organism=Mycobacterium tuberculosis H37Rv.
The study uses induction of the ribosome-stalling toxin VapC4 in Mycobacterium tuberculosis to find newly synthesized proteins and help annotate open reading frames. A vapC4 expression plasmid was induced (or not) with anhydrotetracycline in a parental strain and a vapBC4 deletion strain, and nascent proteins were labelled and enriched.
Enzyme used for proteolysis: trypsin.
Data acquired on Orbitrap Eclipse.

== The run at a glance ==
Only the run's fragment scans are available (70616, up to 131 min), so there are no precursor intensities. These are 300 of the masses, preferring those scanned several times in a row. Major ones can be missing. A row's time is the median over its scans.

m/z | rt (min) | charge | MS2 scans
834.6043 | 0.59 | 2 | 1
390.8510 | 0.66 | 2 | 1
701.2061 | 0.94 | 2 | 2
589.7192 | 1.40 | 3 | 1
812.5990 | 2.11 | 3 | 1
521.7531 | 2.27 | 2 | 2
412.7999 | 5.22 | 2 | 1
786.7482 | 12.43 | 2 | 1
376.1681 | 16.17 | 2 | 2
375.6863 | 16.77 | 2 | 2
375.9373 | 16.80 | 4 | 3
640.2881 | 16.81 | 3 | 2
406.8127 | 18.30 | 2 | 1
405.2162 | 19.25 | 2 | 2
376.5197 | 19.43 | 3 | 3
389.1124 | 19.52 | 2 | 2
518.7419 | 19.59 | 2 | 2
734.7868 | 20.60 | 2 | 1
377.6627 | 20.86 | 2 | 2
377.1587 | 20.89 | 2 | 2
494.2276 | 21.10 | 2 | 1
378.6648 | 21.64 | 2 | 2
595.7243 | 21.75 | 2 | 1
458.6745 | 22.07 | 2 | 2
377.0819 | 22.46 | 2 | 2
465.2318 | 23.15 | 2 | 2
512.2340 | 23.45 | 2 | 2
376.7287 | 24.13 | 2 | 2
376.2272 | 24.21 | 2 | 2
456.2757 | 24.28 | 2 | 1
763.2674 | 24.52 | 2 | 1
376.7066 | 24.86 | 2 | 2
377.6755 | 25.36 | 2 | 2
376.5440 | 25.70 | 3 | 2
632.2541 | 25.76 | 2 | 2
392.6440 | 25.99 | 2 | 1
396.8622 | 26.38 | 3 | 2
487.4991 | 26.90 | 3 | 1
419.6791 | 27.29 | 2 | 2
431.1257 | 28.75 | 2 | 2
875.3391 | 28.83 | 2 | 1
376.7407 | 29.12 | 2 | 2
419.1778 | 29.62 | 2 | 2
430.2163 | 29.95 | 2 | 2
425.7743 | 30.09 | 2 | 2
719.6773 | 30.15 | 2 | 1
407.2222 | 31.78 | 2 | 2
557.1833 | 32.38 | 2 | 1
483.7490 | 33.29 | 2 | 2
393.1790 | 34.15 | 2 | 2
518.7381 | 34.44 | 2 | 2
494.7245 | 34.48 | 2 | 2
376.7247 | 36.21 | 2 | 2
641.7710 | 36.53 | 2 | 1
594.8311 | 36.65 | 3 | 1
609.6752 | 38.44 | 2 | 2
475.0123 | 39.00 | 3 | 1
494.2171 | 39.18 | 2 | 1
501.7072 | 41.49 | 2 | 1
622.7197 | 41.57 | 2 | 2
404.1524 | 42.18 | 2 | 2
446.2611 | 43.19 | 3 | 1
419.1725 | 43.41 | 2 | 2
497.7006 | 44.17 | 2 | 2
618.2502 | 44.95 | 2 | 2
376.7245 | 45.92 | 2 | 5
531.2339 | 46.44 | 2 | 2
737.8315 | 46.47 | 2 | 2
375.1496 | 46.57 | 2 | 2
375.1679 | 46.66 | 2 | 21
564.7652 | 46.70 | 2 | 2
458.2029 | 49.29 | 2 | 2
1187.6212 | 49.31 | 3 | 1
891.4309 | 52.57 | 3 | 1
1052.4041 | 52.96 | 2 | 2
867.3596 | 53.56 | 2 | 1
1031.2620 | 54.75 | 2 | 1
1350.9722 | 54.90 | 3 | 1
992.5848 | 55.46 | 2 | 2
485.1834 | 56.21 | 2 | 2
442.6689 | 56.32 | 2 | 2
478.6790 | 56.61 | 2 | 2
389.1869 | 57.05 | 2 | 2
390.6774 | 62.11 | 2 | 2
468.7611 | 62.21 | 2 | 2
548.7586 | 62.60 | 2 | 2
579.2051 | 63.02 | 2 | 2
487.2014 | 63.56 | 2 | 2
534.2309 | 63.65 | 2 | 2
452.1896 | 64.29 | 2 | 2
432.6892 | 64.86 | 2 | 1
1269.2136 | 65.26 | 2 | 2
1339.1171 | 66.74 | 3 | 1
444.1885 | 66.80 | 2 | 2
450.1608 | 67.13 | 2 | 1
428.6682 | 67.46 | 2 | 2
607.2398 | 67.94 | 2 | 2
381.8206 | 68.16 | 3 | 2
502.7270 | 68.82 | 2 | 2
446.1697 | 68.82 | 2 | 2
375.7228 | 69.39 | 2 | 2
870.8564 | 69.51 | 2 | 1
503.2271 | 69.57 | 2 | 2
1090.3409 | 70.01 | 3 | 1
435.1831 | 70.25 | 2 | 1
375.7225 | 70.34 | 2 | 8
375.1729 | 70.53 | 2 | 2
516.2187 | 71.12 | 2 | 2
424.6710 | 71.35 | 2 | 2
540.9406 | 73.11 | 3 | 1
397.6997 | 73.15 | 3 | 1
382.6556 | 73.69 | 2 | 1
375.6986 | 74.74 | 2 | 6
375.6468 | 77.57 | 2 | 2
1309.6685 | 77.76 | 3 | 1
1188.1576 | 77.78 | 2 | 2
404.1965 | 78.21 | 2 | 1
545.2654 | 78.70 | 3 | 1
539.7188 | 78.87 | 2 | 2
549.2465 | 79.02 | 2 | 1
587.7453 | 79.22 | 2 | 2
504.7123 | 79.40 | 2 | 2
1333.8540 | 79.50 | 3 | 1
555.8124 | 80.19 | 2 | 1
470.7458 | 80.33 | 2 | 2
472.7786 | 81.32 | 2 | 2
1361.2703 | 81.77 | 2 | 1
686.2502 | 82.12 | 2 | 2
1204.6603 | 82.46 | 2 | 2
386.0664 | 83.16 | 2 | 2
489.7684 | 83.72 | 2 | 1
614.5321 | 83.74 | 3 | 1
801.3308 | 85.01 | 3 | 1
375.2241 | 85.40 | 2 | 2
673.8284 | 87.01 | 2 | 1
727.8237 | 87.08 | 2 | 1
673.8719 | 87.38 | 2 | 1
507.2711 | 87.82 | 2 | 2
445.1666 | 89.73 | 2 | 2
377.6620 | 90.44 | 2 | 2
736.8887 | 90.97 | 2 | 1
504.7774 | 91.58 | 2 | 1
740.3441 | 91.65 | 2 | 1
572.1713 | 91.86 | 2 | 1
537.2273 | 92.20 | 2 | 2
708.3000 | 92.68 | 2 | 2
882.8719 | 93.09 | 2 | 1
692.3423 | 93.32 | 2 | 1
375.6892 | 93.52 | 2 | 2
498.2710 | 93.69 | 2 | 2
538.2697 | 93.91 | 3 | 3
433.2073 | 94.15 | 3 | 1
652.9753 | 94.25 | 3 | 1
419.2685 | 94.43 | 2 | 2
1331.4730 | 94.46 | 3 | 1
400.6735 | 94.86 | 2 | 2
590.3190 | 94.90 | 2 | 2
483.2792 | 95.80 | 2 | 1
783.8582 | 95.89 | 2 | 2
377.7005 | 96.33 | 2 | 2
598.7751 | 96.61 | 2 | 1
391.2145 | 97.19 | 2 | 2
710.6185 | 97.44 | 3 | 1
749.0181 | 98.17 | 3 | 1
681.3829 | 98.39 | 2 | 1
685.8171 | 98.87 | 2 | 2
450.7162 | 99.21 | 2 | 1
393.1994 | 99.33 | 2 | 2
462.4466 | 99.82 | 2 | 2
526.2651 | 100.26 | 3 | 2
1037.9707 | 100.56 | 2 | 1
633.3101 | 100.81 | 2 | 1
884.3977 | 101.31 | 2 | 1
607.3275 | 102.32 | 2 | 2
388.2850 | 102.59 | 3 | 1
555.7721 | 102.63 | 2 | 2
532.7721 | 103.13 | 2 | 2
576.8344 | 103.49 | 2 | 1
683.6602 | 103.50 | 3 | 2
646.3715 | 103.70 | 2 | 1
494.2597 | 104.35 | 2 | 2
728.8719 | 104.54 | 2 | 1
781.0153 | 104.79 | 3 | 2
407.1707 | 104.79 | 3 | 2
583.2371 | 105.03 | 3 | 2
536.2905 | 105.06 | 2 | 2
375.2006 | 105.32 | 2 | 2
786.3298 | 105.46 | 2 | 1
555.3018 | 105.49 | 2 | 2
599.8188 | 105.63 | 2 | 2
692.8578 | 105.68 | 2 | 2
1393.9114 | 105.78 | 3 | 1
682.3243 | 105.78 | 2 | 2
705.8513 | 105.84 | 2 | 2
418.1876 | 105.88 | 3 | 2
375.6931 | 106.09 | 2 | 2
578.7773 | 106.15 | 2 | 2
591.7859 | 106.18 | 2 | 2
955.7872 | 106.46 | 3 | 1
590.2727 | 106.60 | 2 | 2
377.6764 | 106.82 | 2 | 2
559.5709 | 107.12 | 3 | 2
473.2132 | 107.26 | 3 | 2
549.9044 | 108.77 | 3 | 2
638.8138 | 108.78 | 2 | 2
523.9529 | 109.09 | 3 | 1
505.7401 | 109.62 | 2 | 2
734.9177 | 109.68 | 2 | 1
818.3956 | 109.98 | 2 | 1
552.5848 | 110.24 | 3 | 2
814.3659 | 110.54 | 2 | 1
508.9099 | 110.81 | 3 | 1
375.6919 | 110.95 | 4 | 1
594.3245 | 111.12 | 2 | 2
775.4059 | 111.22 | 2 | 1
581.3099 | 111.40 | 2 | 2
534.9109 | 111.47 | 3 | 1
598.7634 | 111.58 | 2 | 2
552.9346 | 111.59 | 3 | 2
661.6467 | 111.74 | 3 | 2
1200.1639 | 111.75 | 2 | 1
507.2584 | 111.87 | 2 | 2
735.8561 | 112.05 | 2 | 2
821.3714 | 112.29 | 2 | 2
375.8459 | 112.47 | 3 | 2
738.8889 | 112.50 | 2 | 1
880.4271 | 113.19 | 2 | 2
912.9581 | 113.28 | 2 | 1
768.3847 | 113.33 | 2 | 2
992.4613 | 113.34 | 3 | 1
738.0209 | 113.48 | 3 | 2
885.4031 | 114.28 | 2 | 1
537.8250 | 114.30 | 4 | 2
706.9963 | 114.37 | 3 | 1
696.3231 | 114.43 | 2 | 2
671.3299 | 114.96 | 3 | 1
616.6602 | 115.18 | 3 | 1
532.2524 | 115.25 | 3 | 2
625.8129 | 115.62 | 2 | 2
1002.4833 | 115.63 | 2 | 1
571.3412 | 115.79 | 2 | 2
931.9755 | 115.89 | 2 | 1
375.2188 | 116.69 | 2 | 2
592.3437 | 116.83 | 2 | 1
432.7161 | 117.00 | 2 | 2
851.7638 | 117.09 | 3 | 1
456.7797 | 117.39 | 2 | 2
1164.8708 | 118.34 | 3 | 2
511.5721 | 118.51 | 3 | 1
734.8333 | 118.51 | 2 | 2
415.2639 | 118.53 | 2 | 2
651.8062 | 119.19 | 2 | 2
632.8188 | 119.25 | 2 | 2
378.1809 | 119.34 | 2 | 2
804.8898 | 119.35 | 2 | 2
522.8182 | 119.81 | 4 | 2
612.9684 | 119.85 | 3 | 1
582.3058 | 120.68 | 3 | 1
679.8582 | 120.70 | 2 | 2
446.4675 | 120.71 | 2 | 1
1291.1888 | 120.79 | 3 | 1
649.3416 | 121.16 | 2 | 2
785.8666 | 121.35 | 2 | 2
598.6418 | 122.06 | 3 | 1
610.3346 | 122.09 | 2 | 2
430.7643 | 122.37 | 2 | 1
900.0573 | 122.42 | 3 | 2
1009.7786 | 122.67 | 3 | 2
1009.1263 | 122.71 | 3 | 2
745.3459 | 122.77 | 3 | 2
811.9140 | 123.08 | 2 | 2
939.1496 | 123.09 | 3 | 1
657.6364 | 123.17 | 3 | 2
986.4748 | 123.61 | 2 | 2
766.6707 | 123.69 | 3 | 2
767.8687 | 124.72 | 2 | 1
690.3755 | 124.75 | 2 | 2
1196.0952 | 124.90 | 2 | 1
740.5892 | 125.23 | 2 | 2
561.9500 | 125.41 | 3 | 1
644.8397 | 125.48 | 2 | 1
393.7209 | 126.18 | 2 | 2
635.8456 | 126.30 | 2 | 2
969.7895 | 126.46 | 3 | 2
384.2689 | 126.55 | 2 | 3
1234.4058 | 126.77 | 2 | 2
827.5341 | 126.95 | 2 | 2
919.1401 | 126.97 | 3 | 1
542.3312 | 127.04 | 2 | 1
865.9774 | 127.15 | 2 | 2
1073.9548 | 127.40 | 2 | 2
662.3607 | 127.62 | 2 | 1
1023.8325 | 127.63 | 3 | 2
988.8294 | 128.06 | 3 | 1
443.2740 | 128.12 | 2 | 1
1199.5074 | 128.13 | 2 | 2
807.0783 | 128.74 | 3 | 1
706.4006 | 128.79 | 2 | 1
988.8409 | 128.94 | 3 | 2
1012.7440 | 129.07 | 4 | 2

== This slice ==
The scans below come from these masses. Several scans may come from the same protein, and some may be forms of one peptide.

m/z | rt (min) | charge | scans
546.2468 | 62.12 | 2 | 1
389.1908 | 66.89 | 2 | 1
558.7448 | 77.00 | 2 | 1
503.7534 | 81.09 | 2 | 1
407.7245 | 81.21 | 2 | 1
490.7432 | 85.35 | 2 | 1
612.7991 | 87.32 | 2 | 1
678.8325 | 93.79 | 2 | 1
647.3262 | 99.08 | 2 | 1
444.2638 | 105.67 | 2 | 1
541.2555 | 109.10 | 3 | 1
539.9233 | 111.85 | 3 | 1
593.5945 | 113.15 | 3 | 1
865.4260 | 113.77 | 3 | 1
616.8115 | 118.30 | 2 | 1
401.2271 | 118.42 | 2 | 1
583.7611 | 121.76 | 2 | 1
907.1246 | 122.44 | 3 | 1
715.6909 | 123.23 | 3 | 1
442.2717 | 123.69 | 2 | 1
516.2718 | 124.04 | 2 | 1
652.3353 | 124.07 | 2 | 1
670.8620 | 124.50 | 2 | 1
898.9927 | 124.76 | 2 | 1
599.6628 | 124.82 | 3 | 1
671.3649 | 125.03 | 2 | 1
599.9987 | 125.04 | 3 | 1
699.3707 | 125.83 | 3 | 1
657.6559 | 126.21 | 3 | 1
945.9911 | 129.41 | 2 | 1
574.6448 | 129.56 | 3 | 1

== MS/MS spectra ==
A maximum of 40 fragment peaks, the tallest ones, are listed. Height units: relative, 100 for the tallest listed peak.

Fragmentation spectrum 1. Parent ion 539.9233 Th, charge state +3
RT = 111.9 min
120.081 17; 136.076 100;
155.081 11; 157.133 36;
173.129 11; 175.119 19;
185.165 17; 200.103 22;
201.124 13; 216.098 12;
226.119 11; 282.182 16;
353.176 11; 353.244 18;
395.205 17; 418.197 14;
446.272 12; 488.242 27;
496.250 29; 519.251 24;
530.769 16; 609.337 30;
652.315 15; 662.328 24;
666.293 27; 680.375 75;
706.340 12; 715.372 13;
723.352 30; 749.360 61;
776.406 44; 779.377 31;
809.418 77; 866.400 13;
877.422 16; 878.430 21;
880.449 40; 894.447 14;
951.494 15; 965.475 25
Candidate peptides:
1. ISQVDYYSSNAGWK, probability 90%
Ions assigned:
mz,ion
136.076,immonium Y
749.360,y7
662.328,y6
201.124,b2
706.340,b6
173.129,a2
Looks chimeric with: GAAAEALTGYR [z=2] - y1 175.119, b3 200.103, y3 395.205, y4 496.250, y5 609.337, y6 680.375, y7 809.418, y8 880.449, y9 951.494

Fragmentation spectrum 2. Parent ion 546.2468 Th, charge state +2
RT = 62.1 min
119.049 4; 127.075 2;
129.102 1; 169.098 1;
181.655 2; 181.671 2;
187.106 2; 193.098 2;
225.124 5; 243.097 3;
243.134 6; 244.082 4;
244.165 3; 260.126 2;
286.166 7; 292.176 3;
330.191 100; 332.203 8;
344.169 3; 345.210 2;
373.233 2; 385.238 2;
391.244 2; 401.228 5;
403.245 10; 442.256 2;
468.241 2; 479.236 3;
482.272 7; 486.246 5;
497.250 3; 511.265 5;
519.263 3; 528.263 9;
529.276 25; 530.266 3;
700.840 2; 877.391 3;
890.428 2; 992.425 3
Candidate peptides:
1. VDDGTGSDTPK, probability 90%
Ions assigned:
mz,ion
244.165,y2
992.425,y10
877.391,y9
344.169,y7-H2O++
187.106,a2
345.210,y3
129.102,y1-H2O

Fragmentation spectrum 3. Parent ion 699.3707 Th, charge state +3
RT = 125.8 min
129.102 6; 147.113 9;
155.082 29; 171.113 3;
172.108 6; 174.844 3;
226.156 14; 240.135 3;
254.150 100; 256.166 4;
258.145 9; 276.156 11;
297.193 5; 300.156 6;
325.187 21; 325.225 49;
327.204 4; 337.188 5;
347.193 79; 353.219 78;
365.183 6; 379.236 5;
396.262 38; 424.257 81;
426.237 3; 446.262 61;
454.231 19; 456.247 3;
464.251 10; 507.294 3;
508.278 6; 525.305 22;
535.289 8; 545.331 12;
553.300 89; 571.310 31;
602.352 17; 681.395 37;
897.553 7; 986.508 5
Candidate peptides:
1. VGAALPSPGVNFPNVQQC[Carbamidomethyl]IK, probability 60%
Ions assigned:
mz,ion
147.113,y1
129.102,a2
986.508,y8

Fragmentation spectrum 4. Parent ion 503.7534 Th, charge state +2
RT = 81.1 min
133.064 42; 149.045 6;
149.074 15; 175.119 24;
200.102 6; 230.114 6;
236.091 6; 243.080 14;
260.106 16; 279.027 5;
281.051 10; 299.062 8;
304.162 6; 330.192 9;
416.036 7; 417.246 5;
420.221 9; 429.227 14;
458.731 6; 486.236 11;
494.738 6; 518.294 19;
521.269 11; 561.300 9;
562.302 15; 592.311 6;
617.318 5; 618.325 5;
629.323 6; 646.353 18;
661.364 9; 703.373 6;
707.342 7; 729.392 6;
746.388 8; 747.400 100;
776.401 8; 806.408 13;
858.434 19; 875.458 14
Candidate peptides:
1. MQTQTIER, probability 99%
Ions assigned:
mz,ion
747.400,y6
175.119,y1
858.434,y7-NH3
518.294,y4
646.353,y5
260.106,b2
875.458,y7
429.227,y7-H2O++
243.080,b2-NH3
629.323,y5-NH3
304.162,y2
230.114,int. QT
729.392,y6-H2O
417.246,y3

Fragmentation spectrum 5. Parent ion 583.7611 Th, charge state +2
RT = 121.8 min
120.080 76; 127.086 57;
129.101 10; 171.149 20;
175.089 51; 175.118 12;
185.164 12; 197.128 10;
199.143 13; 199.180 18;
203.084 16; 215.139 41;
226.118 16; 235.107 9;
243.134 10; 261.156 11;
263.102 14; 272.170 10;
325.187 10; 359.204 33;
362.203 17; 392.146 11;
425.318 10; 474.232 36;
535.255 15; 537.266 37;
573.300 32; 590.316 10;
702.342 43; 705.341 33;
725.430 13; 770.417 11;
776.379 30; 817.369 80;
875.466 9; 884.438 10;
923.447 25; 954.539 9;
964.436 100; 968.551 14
Candidate peptides:
1. AMFDEVDSPR, probability 99%
Ions assigned:
mz,ion
964.436,y8
817.369,y7
120.080,immonium F
175.089,a2
702.342,y6
474.232,y4
359.204,y3
573.300,y5
203.084,b2
263.102,int. FD
175.118,y1
392.146,int. FDE
272.170,y2
235.107,int. FD-CO
Looks chimeric with: ELFADEVTNK [z=2] - b2 243.134, y2 261.156, y3 362.203, y5 590.316, y6 705.341, y7 776.379, y8 923.447

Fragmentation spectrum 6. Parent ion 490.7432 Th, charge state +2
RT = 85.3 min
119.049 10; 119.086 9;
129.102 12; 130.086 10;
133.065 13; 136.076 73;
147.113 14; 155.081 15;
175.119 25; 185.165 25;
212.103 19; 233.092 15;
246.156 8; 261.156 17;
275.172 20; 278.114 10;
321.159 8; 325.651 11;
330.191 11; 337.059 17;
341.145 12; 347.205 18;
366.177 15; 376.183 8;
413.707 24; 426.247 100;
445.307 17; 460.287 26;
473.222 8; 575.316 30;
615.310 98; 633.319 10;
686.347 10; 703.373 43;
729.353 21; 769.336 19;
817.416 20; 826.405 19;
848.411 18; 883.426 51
Candidate peptides:
1. PGPNPQDGAK, probability 99%
Ions assigned:
mz,ion
615.310,y6
883.426,y9
413.707,y8++
729.353,y7
275.172,y3
826.405,y8
155.081,b2
366.177,b4
147.113,y1
129.102,y1-H2O
341.145,int. PQD
130.086,y1-NH3

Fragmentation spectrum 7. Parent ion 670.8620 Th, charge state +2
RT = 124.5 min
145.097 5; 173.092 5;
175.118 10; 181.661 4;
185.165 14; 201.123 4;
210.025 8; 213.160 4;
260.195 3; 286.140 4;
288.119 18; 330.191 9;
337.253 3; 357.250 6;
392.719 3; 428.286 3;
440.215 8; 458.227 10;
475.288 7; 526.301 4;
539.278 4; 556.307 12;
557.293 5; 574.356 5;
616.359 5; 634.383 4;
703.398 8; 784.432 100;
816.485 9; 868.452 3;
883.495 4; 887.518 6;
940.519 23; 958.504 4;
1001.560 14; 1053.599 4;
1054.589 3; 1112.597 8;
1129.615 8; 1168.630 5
Candidate peptides:
1. TADLGVPAVNLDR, probability 99%
Ions assigned:
mz,ion
784.432,y7
940.519,y9
288.119,b3
175.118,y1
458.227,b5
440.215,b5-H2O
145.097,a2
557.293,b6
1168.630,y11
173.092,b2
539.278,b6-H2O
286.140,int. DLG
1053.599,y10
883.495,y8
392.719,y7++
Looks chimeric with: VIQNALEVSQLK [z=2] - b2 213.160, y2 260.195, y4 475.288, b5 526.301, y5 574.356, y6 703.398, y7 816.485, y8 887.518, y9 1001.560, y10 1129.615

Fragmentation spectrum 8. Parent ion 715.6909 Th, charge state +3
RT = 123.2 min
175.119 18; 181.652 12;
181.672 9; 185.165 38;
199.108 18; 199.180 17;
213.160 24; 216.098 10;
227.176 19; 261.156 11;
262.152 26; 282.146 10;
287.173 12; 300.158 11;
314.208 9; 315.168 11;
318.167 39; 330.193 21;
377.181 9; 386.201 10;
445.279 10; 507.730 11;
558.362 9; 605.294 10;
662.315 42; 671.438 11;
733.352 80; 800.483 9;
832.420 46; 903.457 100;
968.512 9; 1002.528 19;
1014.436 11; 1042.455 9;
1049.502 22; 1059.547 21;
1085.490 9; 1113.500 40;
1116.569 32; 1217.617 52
Candidate peptides:
1. EPDEAALAAM[Oxidation]SNQELLALGGK picked at isotope +1, probability 70%
Ions assigned:
mz,ion
199.108,a2
261.156,y3
445.279,y5
800.483,y8
558.362,y6

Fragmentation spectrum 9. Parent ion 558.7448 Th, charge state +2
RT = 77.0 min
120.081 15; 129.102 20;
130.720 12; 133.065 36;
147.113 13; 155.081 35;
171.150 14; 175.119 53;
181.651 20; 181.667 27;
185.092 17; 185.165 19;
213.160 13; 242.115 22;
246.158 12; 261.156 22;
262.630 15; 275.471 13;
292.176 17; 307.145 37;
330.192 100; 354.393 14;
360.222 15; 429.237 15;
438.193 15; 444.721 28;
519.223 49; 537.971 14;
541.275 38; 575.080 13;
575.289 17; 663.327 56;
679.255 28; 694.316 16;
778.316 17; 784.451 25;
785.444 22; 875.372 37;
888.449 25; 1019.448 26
Candidate peptides:
1. PGSPVC[Carbamidomethyl]PDC[Carbamidomethyl]K, probability 99%
Ions assigned:
mz,ion
519.223,y4
307.145,y2
875.372,y7
155.081,b2
679.255,y5
1019.448,y9
242.115,b3
129.102,y1-H2O
778.316,y6
438.193,y7++
147.113,y1

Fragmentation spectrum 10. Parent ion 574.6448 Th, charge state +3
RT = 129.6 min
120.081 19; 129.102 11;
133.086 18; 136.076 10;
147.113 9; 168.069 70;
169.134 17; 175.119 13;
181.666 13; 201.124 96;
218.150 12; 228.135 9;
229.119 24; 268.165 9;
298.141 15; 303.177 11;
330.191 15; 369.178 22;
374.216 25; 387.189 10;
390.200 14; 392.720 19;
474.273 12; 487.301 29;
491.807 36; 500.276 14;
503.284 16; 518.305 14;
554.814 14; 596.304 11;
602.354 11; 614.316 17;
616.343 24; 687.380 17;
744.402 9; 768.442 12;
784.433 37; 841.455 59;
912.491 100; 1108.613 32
Candidate peptides:
1. DLSAINPVAGPAELAAGR, probability 99%
Ions assigned:
mz,ion
912.491,y10
201.124,a2
841.455,y9
784.433,y8
1108.613,y12
487.301,y5
374.216,y4
616.343,y6
229.119,b2
369.178,b4-H2O
392.720,y8++
687.380,y7
614.316,b6
298.141,b3-H2O
554.814,y12++
500.276,b5
175.119,y1
596.304,b6-H2O
303.177,y3
387.189,b4
228.135,int. IN
268.165,int. PVA

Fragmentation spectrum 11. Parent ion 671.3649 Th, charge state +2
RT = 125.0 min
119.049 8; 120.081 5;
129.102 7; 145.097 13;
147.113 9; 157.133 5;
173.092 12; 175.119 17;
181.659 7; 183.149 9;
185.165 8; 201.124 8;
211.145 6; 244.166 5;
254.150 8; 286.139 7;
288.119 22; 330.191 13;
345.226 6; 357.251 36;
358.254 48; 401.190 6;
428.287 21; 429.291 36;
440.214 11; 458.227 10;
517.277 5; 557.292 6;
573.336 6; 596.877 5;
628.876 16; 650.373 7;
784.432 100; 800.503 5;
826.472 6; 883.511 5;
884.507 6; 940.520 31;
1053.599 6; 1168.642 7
Candidate peptides:
1. TADLGVPAVNLDR picked at isotope +1, probability 99%
Ions assigned:
mz,ion
784.432,y7
940.520,y9
288.119,b3
175.119,y1
145.097,a2
173.092,b2
440.214,b5-H2O
458.227,b5
254.150,int. GVP
286.139,int. DLG
1168.642,y11
557.292,b6
1053.599,y10
884.507,y8 isotope
883.511,y8
517.277,y4

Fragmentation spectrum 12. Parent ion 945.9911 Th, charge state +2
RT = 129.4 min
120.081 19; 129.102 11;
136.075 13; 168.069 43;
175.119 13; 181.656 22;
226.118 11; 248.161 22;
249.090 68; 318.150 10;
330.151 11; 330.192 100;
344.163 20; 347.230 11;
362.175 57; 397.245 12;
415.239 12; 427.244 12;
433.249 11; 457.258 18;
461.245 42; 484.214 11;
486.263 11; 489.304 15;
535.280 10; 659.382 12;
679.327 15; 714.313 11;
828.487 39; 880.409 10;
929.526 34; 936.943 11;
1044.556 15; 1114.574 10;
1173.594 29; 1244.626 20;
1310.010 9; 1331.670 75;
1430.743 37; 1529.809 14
Candidate peptides:
1. M[Oxidation]TIVVSAEDTPLEQITK, probability 99%
Ions assigned:
mz,ion
1331.670,y12
249.090,b2
362.175,b3
461.245,b4
828.487,y7
1430.743,y13
929.526,y8
1173.594,y10
248.161,y2
1244.626,y11
344.163,b3-H2O
1044.556,y9
489.304,y4
1529.809,y14
397.245,b4-CH4SO
433.249,a4
129.102,y1-H2O

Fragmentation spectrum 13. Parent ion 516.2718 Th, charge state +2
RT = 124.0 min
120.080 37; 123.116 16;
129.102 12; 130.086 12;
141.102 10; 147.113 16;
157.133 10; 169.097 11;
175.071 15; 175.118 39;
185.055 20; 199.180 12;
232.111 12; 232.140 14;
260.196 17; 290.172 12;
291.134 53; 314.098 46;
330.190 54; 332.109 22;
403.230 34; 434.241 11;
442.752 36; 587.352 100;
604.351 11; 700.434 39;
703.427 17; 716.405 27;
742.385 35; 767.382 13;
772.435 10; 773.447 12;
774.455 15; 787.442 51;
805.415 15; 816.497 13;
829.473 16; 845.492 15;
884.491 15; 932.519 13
Candidate peptides:
1. DSEIAILDR, probability 99%
Ions assigned:
mz,ion
587.352,y5
314.098,b3-H2O
700.434,y6
175.118,y1
403.230,y3
332.109,b3
185.055,b2-H2O
829.473,y7
175.071,a2

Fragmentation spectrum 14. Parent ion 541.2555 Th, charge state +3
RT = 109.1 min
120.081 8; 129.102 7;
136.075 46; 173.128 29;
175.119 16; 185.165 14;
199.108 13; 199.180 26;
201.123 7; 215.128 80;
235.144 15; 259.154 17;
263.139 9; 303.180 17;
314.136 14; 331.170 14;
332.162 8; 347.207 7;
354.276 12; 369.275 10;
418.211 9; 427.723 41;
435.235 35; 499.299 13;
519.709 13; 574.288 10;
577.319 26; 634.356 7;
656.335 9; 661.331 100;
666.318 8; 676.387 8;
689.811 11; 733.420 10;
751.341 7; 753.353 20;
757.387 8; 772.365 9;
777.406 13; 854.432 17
Candidate peptides:
1. ISQVDYYSSNAGW[Trp->Kynurenin]K, probability 35%
Ions assigned:
mz,ion
136.075,immonium Y
173.128,a2
753.353,y7
666.318,y6
129.102,y1-H2O
201.123,b2

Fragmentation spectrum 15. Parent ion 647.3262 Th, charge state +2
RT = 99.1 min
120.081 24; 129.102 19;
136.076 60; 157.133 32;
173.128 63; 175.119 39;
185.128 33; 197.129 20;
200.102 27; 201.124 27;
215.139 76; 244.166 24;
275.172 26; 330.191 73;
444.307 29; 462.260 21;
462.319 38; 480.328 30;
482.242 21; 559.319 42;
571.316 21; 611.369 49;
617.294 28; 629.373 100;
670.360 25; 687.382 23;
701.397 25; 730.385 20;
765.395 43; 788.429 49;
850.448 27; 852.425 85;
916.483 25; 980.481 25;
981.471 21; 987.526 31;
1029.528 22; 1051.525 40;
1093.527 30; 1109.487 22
Candidate peptides:
1. EIAQSGM[Oxidation]VSLSR, probability 99%
Ions assigned:
mz,ion
852.425,y8
215.139,a2
788.429,y8-CH4SO
765.395,y7
1051.525,y10
175.119,y1
987.526,y10-CH4SO
701.397,y7-CH4SO
916.483,y9-CH4SO
980.481,y9
462.260,y4

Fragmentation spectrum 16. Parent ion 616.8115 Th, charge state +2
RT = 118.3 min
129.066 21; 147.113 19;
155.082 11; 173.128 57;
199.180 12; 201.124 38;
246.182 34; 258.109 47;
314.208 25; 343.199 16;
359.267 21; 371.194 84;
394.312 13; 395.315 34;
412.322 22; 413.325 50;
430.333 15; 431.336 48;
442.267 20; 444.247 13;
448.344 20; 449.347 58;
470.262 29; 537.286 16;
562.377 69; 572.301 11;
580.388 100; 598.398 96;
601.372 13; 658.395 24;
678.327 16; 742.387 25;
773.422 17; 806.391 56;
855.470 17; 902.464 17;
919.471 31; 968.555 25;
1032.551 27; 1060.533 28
Candidate peptides:
1. ATGTEDGPPFIK, probability 90%
Ions assigned:
mz,ion
1060.533,y10
658.395,y6
147.113,y1
773.422,y7
902.464,y8
601.372,y5
155.082,b2-H2O
Looks chimeric with: TVLIQEM[Oxidation]INR [z=2] - b2 201.124, b3 314.208, y5 678.327, y7 919.471, y8 1032.551

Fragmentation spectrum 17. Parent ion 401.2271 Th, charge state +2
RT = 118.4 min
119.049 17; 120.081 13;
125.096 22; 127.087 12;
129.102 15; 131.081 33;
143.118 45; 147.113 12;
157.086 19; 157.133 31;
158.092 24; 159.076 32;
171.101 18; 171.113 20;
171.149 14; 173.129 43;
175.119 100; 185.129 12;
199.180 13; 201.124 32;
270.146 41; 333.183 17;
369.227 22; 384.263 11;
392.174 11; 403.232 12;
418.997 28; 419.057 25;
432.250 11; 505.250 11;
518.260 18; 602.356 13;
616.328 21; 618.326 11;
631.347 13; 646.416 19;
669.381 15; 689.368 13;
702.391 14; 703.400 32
Candidate peptides:
1. VAIDLDR, probability 85%
Ions assigned:
mz,ion
175.119,y1
143.118,a2
158.092,y1-NH3
171.113,b2
518.260,y4
702.391,y6
631.347,y5
403.232,y3

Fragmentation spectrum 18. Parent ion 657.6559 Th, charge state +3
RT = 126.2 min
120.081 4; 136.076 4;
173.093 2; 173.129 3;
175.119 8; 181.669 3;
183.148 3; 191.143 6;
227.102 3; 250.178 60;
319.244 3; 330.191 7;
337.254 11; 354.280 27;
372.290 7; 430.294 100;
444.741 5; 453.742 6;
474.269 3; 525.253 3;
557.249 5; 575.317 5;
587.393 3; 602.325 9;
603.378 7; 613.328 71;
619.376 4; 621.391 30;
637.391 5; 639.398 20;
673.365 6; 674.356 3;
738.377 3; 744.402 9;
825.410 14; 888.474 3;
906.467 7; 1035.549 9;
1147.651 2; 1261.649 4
Candidate peptides:
1. YATVC[Carbamidomethyl]GMTGTALAAGEQLR picked at isotope +1, probability 60%
Ions assigned:
mz,ion
744.402,y7
602.325,y5
175.119,y1
673.365,y6
136.076,immonium Y

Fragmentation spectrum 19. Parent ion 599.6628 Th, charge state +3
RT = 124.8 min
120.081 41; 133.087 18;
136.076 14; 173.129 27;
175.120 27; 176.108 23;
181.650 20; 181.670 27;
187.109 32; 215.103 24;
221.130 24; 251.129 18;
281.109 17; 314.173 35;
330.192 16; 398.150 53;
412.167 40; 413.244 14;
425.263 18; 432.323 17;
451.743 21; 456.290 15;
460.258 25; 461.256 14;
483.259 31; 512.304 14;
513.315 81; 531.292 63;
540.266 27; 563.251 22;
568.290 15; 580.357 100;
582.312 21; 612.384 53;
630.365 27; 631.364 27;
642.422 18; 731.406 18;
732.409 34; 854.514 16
Candidate peptides:
1. DVVVVSASGEEIVGPIAR, probability 99%
Ions assigned:
mz,ion
513.315,y5
612.384,y6
314.173,b3
187.109,a2
175.120,y1
215.103,b2
854.514,y8
456.290,y4
512.304,b5
413.244,b4

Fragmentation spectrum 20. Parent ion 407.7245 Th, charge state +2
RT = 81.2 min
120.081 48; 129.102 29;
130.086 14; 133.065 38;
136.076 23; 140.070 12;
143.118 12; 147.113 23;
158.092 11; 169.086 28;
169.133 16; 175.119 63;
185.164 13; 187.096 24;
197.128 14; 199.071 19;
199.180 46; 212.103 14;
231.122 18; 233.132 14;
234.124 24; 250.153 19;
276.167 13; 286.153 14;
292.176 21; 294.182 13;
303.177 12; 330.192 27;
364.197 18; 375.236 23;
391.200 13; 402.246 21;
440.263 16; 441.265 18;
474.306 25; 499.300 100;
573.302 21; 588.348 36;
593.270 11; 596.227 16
Candidate peptides:
1. DTVPVGAR, probability 99%
Ions assigned:
mz,ion
499.300,y5
175.119,y1
402.246,y4
199.071,b2-H2O
250.153,y5++
286.153,y3-NH3
303.177,y3
158.092,y1-NH3

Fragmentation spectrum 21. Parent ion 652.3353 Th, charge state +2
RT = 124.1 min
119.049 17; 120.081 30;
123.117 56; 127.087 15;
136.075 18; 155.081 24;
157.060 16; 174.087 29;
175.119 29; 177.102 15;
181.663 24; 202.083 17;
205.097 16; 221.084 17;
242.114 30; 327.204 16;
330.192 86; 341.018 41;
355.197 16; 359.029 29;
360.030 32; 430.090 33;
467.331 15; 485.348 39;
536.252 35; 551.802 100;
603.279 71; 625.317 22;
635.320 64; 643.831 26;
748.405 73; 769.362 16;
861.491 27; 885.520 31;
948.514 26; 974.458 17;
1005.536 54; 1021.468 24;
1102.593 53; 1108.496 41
Candidate peptides:
1. NSPGSIIVNMSGK, probability 99%
Ions assigned:
mz,ion
551.802,y11++
748.405,y7
635.320,y6
1005.536,y10
1102.593,y11
536.252,y5
242.114,int. SPG
174.087,a2
861.491,y8
948.514,y9
643.831,prec-NH3++
202.083,b2
355.197,int. PGSI
327.204,int. IVN

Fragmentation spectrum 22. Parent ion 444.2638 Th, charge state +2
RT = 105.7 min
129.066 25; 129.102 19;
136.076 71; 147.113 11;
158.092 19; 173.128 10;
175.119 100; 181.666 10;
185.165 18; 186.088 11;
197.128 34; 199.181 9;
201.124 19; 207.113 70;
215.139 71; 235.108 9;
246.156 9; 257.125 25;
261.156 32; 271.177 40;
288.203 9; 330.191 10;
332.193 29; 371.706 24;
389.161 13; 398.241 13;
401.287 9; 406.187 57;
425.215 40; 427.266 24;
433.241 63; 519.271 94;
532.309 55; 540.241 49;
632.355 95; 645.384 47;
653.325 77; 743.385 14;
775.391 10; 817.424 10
Candidate peptides:
1. EIIVTAGGK, probability 99%
Ions assigned:
mz,ion
215.139,a2
433.241,y5
532.309,y6
261.156,y3
332.193,y4
129.102,y1-H2O
186.088,int. AGG
147.113,y1

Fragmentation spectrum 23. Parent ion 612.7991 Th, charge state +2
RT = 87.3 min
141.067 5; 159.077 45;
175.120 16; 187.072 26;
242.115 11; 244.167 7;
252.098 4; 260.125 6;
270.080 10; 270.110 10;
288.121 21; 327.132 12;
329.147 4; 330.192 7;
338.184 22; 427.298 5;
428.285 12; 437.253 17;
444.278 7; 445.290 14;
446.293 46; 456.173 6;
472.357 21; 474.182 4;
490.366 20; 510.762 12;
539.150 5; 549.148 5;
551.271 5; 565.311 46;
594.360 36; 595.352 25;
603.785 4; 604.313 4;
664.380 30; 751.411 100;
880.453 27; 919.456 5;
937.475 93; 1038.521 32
Candidate peptides:
1. DATGESVQVYR, probability 99%
Ions assigned:
mz,ion
751.411,y6
937.475,y8
565.311,y4
159.077,a2
1038.521,y9
664.380,y5
880.453,y7
187.072,b2
338.184,y2
288.121,b3
437.253,y3
175.120,y1
510.762,y9-H2O++
327.132,b4-H2O
270.110,b3-H2O
456.173,b5-H2O
260.125,a3
474.182,b5

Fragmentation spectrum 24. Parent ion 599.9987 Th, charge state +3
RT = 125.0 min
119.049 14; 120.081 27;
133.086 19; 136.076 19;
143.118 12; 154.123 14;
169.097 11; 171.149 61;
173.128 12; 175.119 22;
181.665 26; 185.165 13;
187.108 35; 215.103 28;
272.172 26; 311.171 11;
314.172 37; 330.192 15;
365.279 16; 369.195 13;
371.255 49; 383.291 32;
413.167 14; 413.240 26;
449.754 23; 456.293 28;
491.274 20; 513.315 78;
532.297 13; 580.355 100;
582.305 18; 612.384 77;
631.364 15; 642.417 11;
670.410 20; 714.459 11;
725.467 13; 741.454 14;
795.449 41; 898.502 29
Candidate peptides:
1. DVVVVSASGEEIVGPIAR picked at isotope +1, probability 90%
Ions assigned:
mz,ion
513.315,y5
612.384,y6
314.172,b3
187.108,a2
215.103,b2
456.293,y4
413.240,b4
175.119,y1
725.467,y7

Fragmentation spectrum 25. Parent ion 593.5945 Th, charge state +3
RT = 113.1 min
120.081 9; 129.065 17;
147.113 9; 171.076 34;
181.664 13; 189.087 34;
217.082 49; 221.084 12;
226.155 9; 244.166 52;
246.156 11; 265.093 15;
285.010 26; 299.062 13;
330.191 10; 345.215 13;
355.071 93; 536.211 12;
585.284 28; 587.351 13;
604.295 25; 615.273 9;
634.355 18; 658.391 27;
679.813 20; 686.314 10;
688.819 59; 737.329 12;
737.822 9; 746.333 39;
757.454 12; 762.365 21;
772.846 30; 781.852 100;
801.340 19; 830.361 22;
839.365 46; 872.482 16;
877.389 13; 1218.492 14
Relative to scan 2, the neutral mass is about 687.28 Da heavier. The peaks in common include scan 2's y2, y3 and y9.
Candidate peptides:
1. TDADERVDDGTGSDTPK, probability 99%
Ions assigned:
mz,ion
781.852,y15++
688.819,y13++
244.166,y2
217.082,b2
839.365,y16++
746.333,y14++
189.087,a2
772.846,y15-H2O++
604.295,y6
830.361,y16-H2O++
762.365,y8
679.813,y13-H2O++
877.389,y9
345.215,y3
737.329,y14-H2O++
147.113,y1
226.155,y2-H2O
737.822,y14-NH3++
Looks chimeric with: GADADVAIIDAR [z=2] - b2 129.065, y2 246.156, y5 587.351, y6 658.391, y7 757.454, y8 872.482

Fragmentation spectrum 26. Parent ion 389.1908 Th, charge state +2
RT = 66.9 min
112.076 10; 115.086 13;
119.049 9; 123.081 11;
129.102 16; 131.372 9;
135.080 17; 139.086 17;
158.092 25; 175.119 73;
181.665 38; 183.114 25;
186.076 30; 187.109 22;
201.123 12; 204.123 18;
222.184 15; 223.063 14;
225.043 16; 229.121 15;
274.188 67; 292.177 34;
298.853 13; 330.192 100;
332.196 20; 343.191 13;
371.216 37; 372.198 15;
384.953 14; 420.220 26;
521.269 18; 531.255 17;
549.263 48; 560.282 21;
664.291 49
Candidate peptides:
1. IDESTGR, probability 95%
Ions assigned:
mz,ion
175.119,y1
664.291,y6
549.263,y5
420.220,y4
158.092,y1-NH3
531.255,y5-H2O
229.121,b2
201.123,a2

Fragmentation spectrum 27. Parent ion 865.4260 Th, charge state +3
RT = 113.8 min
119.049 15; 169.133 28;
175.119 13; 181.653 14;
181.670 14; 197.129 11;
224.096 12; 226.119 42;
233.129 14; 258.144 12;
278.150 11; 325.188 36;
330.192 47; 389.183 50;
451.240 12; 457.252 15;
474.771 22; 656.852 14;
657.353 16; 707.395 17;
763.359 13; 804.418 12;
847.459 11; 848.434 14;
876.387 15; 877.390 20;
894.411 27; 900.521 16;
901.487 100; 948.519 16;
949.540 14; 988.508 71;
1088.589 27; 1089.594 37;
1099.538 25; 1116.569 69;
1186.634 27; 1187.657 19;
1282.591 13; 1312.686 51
Candidate peptides:
1. IGSVDYQMPYQPVQSPTQVEATR, probability 90%
Ions assigned:
mz,ion
901.487,y8
988.508,y9
1116.569,y10
1312.686,y12
389.183,int. PYQ
226.119,int. QP
325.188,int. QPV
169.133,int. PV-CO
894.411,b8
1099.538,y10-NH3
877.390,b8-NH3
657.353,y12++ isotope
876.387,b8-H2O
656.852,y12++
763.359,b7
1282.591,b11
175.119,y1
258.144,b3
451.240,y8++
804.418,y7
197.129,int. PV

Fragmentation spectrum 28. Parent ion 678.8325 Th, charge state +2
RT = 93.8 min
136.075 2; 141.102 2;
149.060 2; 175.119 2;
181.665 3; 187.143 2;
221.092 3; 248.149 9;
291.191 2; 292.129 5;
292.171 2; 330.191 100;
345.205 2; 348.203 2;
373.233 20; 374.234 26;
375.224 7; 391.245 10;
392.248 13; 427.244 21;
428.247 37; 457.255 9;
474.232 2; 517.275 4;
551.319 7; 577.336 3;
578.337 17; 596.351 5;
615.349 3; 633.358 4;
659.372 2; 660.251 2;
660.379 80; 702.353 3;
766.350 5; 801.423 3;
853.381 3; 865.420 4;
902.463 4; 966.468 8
Candidate peptides:
1. YGAVTVSTQM[Oxidation]AGR, probability 90%
Ions assigned:
mz,ion
966.468,y9
292.129,b3
766.350,y7
865.420,y8
902.463,y9-CH4SO
702.353,y7-CH4SO
221.092,b2
801.423,y8-CH4SO
136.075,immonium Y
175.119,y1
474.232,b5-H2O

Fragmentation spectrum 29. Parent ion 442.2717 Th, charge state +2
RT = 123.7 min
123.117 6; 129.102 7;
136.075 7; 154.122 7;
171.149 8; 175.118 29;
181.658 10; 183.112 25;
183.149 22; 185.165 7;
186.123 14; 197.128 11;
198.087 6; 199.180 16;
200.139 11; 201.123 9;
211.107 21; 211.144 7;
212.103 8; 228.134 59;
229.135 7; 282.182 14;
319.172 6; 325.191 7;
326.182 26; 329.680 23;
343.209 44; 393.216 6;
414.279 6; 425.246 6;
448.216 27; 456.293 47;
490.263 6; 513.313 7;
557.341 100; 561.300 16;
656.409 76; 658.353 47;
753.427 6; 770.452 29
Candidate peptides:
1. LNVTLPAR, probability 99%
Ions assigned:
mz,ion
557.341,y5
656.409,y6
228.134,b2
456.293,y4
343.209,y3
770.452,y7
175.118,y1
326.182,y3-NH3
183.112,int. VT-H2O
183.149,int. LP-CO
211.107,b2-NH3
282.182,int. LPA
200.139,a2
201.123,int. VT
211.144,int. LP
229.135,b2 isotope
753.427,y7-NH3

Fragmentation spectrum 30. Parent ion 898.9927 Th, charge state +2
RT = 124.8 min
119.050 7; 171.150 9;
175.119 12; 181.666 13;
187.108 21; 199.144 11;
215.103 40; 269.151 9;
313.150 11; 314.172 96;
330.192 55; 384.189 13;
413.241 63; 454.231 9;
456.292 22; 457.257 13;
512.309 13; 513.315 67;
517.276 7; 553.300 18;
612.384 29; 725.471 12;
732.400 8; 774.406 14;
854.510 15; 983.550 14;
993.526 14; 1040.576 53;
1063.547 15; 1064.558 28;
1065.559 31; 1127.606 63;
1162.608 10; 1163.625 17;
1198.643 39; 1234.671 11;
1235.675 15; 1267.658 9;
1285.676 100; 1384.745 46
Same neutral mass as scan 19, at another charge and at about the same time. Recurring here: scan 19's b3, b4, b5, y1, y4, y5, y6 and y8.
Candidate peptides:
1. DVVVVSASGEEIVGPIAR, probability 99%
Ions assigned:
mz,ion
1285.676,y13
314.172,b3
513.315,y5
1127.606,y11
413.241,b4
1040.576,y10
1384.745,y14
215.103,b2
1198.643,y12
612.384,y6
456.292,y4
187.108,a2
854.510,y8
983.550,y9
512.309,b5
175.119,y1
725.471,y7
199.144,int. VV
171.150,int. VV-CO
1267.658,y13-H2O

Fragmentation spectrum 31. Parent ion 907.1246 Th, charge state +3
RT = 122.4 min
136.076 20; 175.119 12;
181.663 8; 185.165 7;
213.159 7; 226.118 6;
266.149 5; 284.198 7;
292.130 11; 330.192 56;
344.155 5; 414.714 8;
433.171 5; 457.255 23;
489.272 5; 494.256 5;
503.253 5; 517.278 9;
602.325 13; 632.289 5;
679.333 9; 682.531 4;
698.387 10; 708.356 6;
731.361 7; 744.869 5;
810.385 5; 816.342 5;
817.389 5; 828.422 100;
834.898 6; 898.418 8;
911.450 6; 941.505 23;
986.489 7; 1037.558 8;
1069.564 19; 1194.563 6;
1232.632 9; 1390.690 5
Candidate peptides:
1. IVAATQNPIEYEGTYQLPEAQLDR, probability 99%
Ions assigned:
mz,ion
828.422,y7
941.505,y8
136.076,immonium Y
1069.564,y9
602.325,y5
175.119,y1
292.130,int. YQ
698.387,b7
1232.632,y10
1037.558,b10
414.714,y7++
731.361,y6
284.198,b3
185.165,a2
213.159,b2
1390.690,y12
503.253,int. PIEY
266.149,y4++
632.289,int. PIEYE
344.155,int. TQN

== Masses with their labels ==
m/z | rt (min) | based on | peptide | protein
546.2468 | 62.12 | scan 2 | VDDGTGSDTPK | DUF3039 domain-containing protein (I6X562)
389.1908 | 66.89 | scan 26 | IDESTGR | purL
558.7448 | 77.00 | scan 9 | PGSPVC[Carbamidomethyl]PDC[Carbamidomethyl]K | DUF3039 domain-containing protein (I6X562)
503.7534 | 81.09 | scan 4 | MQTQTIER | DUF3039 domain-containing protein (I6X562)
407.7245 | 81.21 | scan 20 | DTVPVGAR | Probable transcriptional regulatory protein (O53238)
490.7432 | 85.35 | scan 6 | PGPNPQDGAK | qcrA
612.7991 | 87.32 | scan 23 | DATGESVQVYR | Probable transcriptional regulatory protein (O53238)
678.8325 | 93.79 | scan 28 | YGAVTVSTQM[Oxidation]AGR | secA2
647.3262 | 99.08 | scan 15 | EIAQSGM[Oxidation]VSLSR | ilvH
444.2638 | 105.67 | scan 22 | EIIVTAGGK | fadD15
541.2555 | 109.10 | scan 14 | ISQVDYYSSNAGW[Trp->Kynurenin]K (only a guess) | cmaA2, if the peptide is right
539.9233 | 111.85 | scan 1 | ISQVDYYSSNAGWK | cmaA2
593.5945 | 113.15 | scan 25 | TDADERVDDGTGSDTPK | DUF3039 domain-containing protein (I6X562)
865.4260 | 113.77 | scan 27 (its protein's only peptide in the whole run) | IGSVDYQMPYQPVQSPTQVEATR | lppO (rests on one peptide)
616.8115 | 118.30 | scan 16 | ATGTEDGPPFIK | qcrA
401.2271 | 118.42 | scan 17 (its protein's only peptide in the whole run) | VAIDLDR | adi (rests on one peptide)
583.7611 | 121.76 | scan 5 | AMFDEVDSPR | cmaA2
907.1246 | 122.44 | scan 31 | IVAATQNPIEYEGTYQLPEAQLDR | moxR2
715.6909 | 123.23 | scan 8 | EPDEAALAAM[Oxidation]SNQELLALGGK picked at isotope +1 (uncertain) | qcrA, if the peptide is right
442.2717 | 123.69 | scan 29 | LNVTLPAR | moxR2
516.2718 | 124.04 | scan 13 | DSEIAILDR | moxR2
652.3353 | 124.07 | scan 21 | NSPGSIIVNMSGK | kstD
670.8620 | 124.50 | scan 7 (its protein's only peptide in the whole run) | TADLGVPAVNLDR | vapB37 (rests on one peptide)
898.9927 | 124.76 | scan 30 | DVVVVSASGEEIVGPIAR | Rv3661
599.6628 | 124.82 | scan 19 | DVVVVSASGEEIVGPIAR | Rv3661
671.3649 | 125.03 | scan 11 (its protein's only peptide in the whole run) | TADLGVPAVNLDR picked at isotope +1 | vapB37 (rests on one peptide)
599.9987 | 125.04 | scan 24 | DVVVVSASGEEIVGPIAR picked at isotope +1 | Rv3661
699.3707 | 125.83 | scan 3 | VGAALPSPGVNFPNVQQC[Carbamidomethyl]IK (uncertain) | secY, if the peptide is right
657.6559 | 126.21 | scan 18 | YATVC[Carbamidomethyl]GMTGTALAAGEQLR picked at isotope +1 (uncertain) | secA2, if the peptide is right
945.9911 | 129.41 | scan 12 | M[Oxidation]TIVVSAEDTPLEQITK | ilvH
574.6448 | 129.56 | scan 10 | DLSAINPVAGPAELAAGR | moxR2

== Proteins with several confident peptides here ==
- Scans 1 and 5: 2 peptides of Cyclopropane mycolic acid synthase 2 (cmaA2, P9WPB5). These scans cover residues 113-122 and 223-236 of its 302 residues. Scan 14 may belong here too.
- Scans 2, 4, 9 and 25: 4 peptides of DUF3039 domain-containing protein (Rv2708c, I6X562). These scans cover residues 4-28 and 64-73 of its 82 residues.
- Scans 6 and 16: 2 peptides of Cytochrome bc1 complex Rieske iron-sulfur subunit (qcrA, P9WH23). These scans cover residues 28-37 and 264-275 of its 429 residues. Scan 8 may belong here too.
- Scans 10, 13, 29 and 31: 4 peptides of Probable methanol dehydrogenase transcriptional regulatory protein MoxR2 (moxR2, I6YGX9). These scans cover residues 186-209, 214-230 and 239-256 of its 358 residues.
- Scans 12 and 15: 2 peptides of Putative acetolactate synthase small subunit (ilvH, P9WKJ3). These scans cover residues 49-65 and 148-159 of its 168 residues.
- Scans 20 and 23: 2 peptides of Probable transcriptional regulatory protein (Rv2989, O53238). These scans cover residues 92-102 and 122-129 of its 233 residues.